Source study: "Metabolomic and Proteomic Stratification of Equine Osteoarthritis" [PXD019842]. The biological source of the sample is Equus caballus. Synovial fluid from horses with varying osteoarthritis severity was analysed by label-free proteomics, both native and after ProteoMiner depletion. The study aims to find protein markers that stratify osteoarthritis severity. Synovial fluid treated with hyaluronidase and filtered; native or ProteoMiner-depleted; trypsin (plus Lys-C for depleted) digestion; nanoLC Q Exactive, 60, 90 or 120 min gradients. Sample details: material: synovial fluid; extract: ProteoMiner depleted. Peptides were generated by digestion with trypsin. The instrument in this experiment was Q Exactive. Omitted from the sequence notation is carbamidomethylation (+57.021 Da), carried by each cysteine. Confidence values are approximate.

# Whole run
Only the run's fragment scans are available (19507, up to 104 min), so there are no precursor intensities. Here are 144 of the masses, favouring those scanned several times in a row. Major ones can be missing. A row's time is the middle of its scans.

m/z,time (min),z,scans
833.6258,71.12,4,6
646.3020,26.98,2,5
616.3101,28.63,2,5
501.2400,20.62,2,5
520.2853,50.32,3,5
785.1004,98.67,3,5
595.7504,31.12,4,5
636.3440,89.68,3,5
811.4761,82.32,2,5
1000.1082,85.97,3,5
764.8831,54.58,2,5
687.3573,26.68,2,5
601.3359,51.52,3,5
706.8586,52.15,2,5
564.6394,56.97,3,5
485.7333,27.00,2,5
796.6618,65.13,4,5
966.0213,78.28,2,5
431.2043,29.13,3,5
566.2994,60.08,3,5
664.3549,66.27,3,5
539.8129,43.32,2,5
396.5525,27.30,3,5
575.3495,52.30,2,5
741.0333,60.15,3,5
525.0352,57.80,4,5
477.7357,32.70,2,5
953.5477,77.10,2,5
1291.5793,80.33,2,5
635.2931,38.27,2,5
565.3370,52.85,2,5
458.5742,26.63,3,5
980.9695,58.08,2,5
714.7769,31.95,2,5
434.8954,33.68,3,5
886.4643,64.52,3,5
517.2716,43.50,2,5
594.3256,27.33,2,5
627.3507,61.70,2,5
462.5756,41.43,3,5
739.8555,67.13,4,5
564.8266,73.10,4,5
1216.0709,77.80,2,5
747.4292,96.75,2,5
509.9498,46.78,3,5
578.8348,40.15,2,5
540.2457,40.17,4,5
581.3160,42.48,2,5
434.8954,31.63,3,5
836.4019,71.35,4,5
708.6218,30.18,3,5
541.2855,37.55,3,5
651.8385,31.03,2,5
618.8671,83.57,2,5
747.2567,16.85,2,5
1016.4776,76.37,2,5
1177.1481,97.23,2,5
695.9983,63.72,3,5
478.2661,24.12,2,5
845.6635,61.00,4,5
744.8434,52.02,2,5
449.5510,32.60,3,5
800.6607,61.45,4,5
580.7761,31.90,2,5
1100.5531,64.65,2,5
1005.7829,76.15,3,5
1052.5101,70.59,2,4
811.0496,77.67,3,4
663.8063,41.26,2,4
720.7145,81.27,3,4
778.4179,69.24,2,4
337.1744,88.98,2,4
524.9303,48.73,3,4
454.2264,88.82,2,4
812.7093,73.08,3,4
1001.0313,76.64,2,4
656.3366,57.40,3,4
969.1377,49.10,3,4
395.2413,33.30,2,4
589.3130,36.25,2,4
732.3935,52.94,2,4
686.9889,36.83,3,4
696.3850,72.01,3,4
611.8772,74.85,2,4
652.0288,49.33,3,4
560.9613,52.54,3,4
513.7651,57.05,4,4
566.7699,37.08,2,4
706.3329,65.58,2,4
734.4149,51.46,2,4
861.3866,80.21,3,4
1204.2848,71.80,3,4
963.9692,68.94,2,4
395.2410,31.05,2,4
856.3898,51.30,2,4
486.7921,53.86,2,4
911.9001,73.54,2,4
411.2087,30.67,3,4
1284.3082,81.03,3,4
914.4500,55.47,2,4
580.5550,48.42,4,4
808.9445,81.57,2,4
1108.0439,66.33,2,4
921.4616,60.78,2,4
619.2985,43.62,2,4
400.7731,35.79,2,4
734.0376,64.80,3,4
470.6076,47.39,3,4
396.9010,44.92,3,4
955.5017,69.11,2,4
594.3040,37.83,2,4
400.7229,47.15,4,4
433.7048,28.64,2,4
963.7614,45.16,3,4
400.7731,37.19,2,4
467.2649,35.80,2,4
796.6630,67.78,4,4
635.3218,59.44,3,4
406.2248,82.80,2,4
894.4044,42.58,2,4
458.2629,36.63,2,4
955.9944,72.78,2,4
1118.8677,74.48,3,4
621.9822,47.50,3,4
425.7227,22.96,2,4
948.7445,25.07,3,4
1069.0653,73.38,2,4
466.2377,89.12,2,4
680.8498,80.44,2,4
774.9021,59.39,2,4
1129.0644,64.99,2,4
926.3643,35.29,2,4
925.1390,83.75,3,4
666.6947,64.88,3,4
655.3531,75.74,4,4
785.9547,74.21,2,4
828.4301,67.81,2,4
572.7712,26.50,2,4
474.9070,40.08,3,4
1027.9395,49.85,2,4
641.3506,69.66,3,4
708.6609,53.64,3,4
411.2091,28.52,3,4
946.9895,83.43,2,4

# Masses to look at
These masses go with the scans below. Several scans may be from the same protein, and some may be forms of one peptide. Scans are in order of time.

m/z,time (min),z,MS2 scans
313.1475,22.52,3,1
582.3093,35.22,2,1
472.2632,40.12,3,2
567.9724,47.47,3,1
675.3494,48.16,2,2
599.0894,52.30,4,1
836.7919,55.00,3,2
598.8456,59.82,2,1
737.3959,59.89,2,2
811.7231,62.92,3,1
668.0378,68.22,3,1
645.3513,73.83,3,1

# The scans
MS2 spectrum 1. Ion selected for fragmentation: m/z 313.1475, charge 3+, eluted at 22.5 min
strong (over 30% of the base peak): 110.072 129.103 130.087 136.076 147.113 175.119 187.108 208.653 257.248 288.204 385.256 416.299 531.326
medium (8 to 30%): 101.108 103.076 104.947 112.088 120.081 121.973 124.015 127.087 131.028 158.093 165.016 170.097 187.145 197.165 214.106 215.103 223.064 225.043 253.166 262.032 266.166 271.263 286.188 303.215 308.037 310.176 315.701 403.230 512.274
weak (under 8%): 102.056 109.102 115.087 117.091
Top candidate: DMCDLKR
Confidence: 95%
From: Adhesion G-protein coupled receptor G1 (ADGRG1, A0A9L0T474)
Explained peaks: 175.119: y1; 303.215: y2; 416.299: y3; 208.653: y3(2+); 531.326: y4; 266.166: y4(2+); 158.093: y1-17; 286.188: y2-17; 101.108: immonium K; 112.088: immonium R-17

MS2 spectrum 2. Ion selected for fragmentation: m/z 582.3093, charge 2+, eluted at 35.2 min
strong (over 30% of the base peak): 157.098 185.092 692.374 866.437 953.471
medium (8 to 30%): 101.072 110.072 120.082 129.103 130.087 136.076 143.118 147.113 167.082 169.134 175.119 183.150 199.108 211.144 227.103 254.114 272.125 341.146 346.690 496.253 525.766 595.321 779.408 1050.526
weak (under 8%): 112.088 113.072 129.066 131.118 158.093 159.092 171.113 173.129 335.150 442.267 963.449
Top candidate: LPSSSPVTGYR
Confidence: 99%
From: Fibronectin (FN1, Q28377)
Explained peaks: 175.119: y1; 496.253: y4; 595.321: y5; 692.374: y6; 346.690: y6(2+); 779.408: y7; 866.437: y8; 953.471: y9; 1050.526: y10; 525.766: y10(2+); 211.144: b2; 158.093: y1-17; 183.150: a2; 157.098: int. PS-28; 167.082: int. PS-18; 185.092: int. PS; 254.114: int. PSS-18; 272.125: int. PSS; 112.088: immonium R-17; 136.076: immonium Y

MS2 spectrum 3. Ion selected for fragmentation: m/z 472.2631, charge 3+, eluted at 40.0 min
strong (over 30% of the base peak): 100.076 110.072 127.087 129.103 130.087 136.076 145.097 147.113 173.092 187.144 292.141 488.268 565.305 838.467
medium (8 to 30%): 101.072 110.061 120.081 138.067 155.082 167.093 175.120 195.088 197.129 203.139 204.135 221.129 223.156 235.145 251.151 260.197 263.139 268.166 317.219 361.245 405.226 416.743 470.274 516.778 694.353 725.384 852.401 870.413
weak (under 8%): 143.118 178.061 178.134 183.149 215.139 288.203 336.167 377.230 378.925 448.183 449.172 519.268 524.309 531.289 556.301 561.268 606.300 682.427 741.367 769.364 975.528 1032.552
Top candidate: ATIPGHLNSYTIK
Confidence: 99%
From: Fibronectin (FN1, Q28377)
Explained peaks: 147.113: y1; 260.197: y2; 361.245: y3; 524.309: y4; 725.384: y6; 838.467: y7; 975.528: y8; 488.268: y8(2+); 1032.552: y9; 516.778: y9(2+); 565.305: y10(2+); 173.092: b2; 129.103: y1-18; 130.087: y1-17; 556.301: y10-18(2+); 155.082: b2-18; 268.166: b3-18; 145.097: a2; 167.093: int. GH-28; 187.144: int. TI-28; 195.088: int. GH; 197.129: int. TI-18; 215.139: int. TI; 223.156: int. HL-28; 251.151: int. HL; 292.141: int. PGH; 405.226: int. IPGH; 519.268: int. PGHLN; 606.300: int. PGHLNS; 110.072: immonium H; 136.076: immonium Y

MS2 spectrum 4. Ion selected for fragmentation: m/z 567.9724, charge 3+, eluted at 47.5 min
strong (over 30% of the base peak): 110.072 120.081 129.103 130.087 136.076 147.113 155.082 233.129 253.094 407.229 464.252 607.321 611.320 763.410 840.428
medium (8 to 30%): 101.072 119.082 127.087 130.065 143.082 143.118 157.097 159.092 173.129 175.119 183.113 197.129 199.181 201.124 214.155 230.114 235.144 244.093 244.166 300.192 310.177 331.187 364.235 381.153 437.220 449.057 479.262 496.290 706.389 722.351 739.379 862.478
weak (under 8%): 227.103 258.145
Top candidate: LLHDQVGVTQFGPYK
Confidence: 99%
From: Coatomer subunit alpha (COPA, A0A3Q2HWW0)
Explained peaks: 147.113: y1; 310.177: y2; 407.229: y3; 464.252: y4; 611.320: y5; 739.379: y6; 840.428: y7; 364.235: b3; 479.262: b4; 607.321: b5; 706.389: b6; 763.410: b7; 862.478: b8; 129.103: y1-18; 130.087: y1-17; 722.351: y6-17; 199.181: a2; 127.087: int. GP-28; 155.082: int. GP; 157.097: int. VG; 173.129: int. VT-28; 183.113: int. VT-18; 201.124: int. VT; 230.114: int. TQ; 244.093: int. DQ; 253.094: int. HD; 258.145: int. GVT; 381.153: int. HDQ; 101.072: immonium Q; 110.072: immonium H; 120.081: immonium F; 136.076: immonium Y

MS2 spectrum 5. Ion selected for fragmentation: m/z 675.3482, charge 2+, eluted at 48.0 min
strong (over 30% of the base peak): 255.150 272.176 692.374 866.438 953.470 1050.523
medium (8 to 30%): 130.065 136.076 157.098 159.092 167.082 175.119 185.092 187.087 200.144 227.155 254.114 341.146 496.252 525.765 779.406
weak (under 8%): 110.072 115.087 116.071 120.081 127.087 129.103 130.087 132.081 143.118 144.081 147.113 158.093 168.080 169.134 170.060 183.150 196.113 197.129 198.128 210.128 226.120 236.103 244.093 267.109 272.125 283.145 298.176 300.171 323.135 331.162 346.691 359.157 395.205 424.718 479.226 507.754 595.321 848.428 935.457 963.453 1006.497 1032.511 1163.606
Relative to scan 2, the neutral mass is about 186.08 Da heavier. Shared peaks include that scan's y5, y6, y6(2+), y7, y8, y9, y10 and y10(2+).
Top candidate: WLPSSSPVTGYR
Confidence: 99%
From: Fibronectin (FN1, Q28377)
Explained peaks: 175.119: y1; 395.205: y3; 496.252: y4; 595.321: y5; 692.374: y6; 346.691: y6(2+); 779.406: y7; 866.438: y8; 953.470: y9; 1050.523: y10; 525.765: y10(2+); 1163.606: y11; 300.171: b2; 158.093: y1-17; 479.226: y4-17; 848.428: y8-18; 424.718: y8-18(2+); 935.457: y9-18; 1032.511: y10-18; 272.176: a2; 157.098: int. PS-28; 167.082: int. PS-18; 169.134: int. PV-28; 185.092: int. PS; 197.129: int. PV; 254.114: int. PSS-18; 272.125: int. PSS; 298.176: int. LPS; 359.157: int. PSSS; 136.076: immonium Y; 159.092: immonium W

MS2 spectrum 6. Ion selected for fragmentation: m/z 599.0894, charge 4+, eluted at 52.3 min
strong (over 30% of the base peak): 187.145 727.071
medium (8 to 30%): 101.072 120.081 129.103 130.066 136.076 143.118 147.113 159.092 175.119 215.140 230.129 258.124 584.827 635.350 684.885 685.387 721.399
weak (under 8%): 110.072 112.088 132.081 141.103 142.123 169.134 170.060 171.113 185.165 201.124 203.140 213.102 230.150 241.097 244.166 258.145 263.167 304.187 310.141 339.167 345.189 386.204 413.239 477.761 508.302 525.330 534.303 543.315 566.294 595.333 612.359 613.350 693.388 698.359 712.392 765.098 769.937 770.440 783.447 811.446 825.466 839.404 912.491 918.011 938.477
Top candidate: TLTSRPAQGIVTTLENVSPPRR
Confidence: 99%
From: Fibronectin (FN1, Q28377)
Explained peaks: 175.119: y1; 525.330: y4; 263.167: y4(2+); 612.359: y5; 825.466: y7; 413.239: y7(2+); 477.761: y8(2+); 534.303: y9(2+); 584.827: y10(2+); 635.350: y11(2+); 684.885: y12(2+); 769.937: y14(2+); 918.011: y17(2+); 693.388: y19(3+); 727.071: y20(3+); 215.140: b2; 912.491: b9; 613.350: b12(2+); 508.302: y4-17; 595.333: y5-17; 187.145: a2; 143.118: int. GI-28; 171.113: int. GI; 201.124: int. VT; 345.189: int. TSR; 101.072: immonium Q; 112.088: immonium R-17; 685.387: y12(2+) isotope; 770.440: y14(2+) isotope

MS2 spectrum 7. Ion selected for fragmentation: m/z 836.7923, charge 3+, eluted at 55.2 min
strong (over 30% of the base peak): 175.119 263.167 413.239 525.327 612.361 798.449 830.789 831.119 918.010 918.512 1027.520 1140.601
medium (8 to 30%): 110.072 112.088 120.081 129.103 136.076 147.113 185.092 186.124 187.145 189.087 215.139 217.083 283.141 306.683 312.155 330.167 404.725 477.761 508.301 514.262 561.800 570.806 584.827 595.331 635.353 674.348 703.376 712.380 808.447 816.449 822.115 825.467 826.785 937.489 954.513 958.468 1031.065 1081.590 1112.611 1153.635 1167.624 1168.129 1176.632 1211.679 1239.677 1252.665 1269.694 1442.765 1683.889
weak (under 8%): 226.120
Against scan 6, the neutral mass is about 115.03 Da heavier. Recurring here: that scan's y4(2+), y5, y7, y7(2+), y8(2+), y10(2+), y11(2+) and y17(2+). Shifted by that mass: scan 6's b2 to 330.167 (b3 here), b9 to 1027.520 (b10 here).
Top candidate: DTLTSRPAQGIVTTLENVSPPRR
Confidence: 99%
From: Fibronectin (FN1, Q28377)
Explained peaks: 175.119: y1; 525.327: y4; 263.167: y4(2+); 612.361: y5; 306.683: y5(2+); 825.467: y7; 413.239: y7(2+); 954.513: y8; 477.761: y8(2+); 584.827: y10(2+); 1269.694: y11; 635.353: y11(2+); 918.010: y17(2+); 798.449: y22(3+); 217.083: b2; 330.167: b3; 674.348: b6; 1027.520: b10; 514.262: b10(2+); 1140.601: b11; 570.806: b11(2+); 1239.677: b12; 1683.889: b16; 1167.624: b22(2+); 508.301: y4-17; 595.331: y5-17; 808.447: y7-17; 404.725: y7-17(2+); 937.489: y8-17; 1252.665: y11-17; 1031.065: y19-17(2+); 1081.590: y20-17(2+); 312.155: b3-18; 561.800: b11-18(2+); 712.380: b14-18(2+); 189.087: a2; 1112.611: a11; 1211.679: a12; 830.789: parent-18(3+); 831.119: parent-17(3+); 185.092: int. SP; 187.145: int. TL-28; 215.139: int. TL; 112.088: immonium R-17; 918.512: y17(2+) isotope; 1168.129: b22(2+) isotope

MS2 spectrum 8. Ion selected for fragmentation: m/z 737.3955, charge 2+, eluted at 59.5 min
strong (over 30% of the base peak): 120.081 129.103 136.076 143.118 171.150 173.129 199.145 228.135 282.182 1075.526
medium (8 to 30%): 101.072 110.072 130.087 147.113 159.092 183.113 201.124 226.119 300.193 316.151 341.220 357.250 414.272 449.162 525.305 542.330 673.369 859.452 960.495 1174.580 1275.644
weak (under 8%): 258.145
Top candidate: VVTVDTWMQGPLK
Confidence: 99%
From: Glutathione S-transferase (LOC100053249, F6VSN2)
Explained peaks: 147.113: y1; 357.250: y3; 414.272: y4; 542.330: y5; 673.369: y6; 859.452: y7; 960.495: y8; 1075.526: y9; 1275.644: y11; 199.145: b2; 300.193: b3; 129.103: y1-18; 130.087: y1-17; 525.305: y5-17; 282.182: b3-18; 171.150: a2; 173.129: int. VT-28; 183.113: int. VT-18; 201.124: int. VT; 316.151: int. TVD; 101.072: immonium Q; 159.092: immonium W

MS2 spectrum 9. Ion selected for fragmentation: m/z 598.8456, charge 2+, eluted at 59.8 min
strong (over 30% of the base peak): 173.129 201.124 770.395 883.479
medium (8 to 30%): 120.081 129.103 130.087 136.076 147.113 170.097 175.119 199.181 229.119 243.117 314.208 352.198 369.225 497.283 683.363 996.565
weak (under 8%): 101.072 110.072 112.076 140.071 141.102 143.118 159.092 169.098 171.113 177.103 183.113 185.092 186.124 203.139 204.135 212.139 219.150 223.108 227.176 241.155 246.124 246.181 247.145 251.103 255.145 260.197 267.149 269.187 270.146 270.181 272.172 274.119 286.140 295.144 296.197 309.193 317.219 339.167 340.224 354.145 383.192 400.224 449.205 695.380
Top candidate: SLLISWQPPR
Confidence: 99%
From: Fibronectin (FN1, Q28377)
Explained peaks: 175.119: y1; 272.172: y2; 369.225: y3; 497.283: y4; 683.363: y5; 770.395: y6; 883.479: y7; 996.565: y8; 201.124: b2; 314.208: b3; 255.145: y2-17; 352.198: y3-17; 183.113: b2-18; 296.197: b3-18; 173.129: a2; 199.181: int. LL-28; 227.176: int. LL; 246.124: int. SW-28; 274.119: int. SW; 101.072: immonium Q; 159.092: immonium W

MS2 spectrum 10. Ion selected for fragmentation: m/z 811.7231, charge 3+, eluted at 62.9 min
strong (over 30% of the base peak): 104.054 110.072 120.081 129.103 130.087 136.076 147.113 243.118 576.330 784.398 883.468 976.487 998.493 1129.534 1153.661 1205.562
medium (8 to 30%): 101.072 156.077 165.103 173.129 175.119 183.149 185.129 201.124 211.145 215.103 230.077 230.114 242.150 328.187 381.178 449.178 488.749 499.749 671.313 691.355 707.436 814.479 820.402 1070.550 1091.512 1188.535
Top candidate: DQREAALVDMVNDGVEDLRCK
Confidence: 99%
From: Glutathione S-transferase (LOC100053249, F6VSN2)
Explained peaks: 147.113: y1; 576.330: y4; 691.355: y5; 820.402: y6; 976.487: y8; 488.749: y8(2+); 1091.512: y9; 1205.562: y10; 671.313: b6; 784.398: b7; 883.468: b8; 998.493: b9; 499.749: b9(2+); 1129.534: b10; 129.103: y1-18; 130.087: y1-17; 1188.535: y10-17; 185.129: int. AL; 215.103: int. VD; 230.077: int. ND; 328.187: int. LVD; 101.072: immonium Q; 104.054: immonium M

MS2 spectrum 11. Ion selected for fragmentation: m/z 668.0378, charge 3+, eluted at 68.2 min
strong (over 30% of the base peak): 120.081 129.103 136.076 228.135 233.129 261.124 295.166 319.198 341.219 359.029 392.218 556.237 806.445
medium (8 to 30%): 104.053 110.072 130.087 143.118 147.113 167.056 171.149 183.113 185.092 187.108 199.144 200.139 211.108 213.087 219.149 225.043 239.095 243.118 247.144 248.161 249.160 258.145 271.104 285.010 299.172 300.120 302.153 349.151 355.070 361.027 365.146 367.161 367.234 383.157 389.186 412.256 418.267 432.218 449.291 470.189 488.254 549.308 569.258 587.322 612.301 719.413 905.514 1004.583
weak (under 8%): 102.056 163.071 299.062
Top candidate: INLAPDSTSVVVSGLMVATK
Confidence: 99%
From: Fibronectin (FN1, Q28377)
Explained peaks: 147.113: y1; 248.161: y2; 319.198: y3; 418.267: y4; 549.308: y5; 719.413: y7; 806.445: y8; 905.514: y9; 1004.583: y10; 228.135: b2; 341.219: b3; 412.256: b4; 129.103: y1-18; 130.087: y1-17; 211.108: b2-17; 200.139: a2; 258.145: int. SGL; 299.172: int. NLA; 300.120: int. PDS; 302.153: int. GLM; 389.186: int. SGLM; 104.053: immonium M

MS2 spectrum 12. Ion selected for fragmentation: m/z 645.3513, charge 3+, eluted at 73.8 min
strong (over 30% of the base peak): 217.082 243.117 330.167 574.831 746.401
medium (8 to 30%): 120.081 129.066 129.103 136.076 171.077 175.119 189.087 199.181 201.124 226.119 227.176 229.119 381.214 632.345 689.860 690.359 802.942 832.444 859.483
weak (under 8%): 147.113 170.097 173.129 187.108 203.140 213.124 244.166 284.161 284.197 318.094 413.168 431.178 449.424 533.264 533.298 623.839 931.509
Top candidate: TDLLLDDSLVSLFGNRR
Confidence: 90%
From: Peroxiredoxin-5 (A0A9L0TGT9)
Explained peaks: 175.119: y1; 574.831: y10(2+); 632.345: y11(2+); 689.860: y12(2+); 746.401: y13(2+); 802.942: y14(2+); 859.483: y15(2+); 217.082: b2; 330.167: b3; 832.444: y7-17; 931.509: y8-17; 189.087: a2; 173.129: int. SL-28; 187.108: int. VS; 199.181: int. LL-28; 201.124: int. SL; 227.176: int. LL; 229.119: int. DL; 318.094: int. DDS; 431.178: int. LDDS; 120.081: immonium F; 690.359: y12(2+) isotope

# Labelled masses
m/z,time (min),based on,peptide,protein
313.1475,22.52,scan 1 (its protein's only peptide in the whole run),DMCDLKR,ADGRG1 (rests on one peptide)
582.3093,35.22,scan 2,LPSSSPVTGYR,FN1
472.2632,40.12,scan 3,ATIPGHLNSYTIK,FN1
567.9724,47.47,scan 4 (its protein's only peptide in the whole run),LLHDQVGVTQFGPYK,COPA (rests on one peptide)
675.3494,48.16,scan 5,WLPSSSPVTGYR,FN1
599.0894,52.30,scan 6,TLTSRPAQGIVTTLENVSPPRR,FN1
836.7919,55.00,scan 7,DTLTSRPAQGIVTTLENVSPPRR,FN1
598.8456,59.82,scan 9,SLLISWQPPR,FN1
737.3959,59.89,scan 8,VVTVDTWMQGPLK,Glutathione S-transferase (F6VSN2)
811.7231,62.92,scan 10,DQREAALVDMVNDGVEDLRCK,Glutathione S-transferase (F6VSN2)
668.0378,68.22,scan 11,INLAPDSTSVVVSGLMVATK,FN1
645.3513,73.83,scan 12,TDLLLDDSLVSLFGNRR,Peroxiredoxin-5 (A0A9L0TGT9)

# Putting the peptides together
- Scans 2, 3, 5, 6, 7, 9 and 11: 7 peptides of Fibronectin (FN1, Q28377). These scans cover residues 657-669, 1653-1664, 1859-1878, 1888-1910 and 2009-2018 of its 2477 residues.
- Scans 8 and 10: 2 peptides of Glutathione S-transferase (LOC100053249, F6VSN2). These scans cover residues 43-55 and 93-113 of its 220 residues.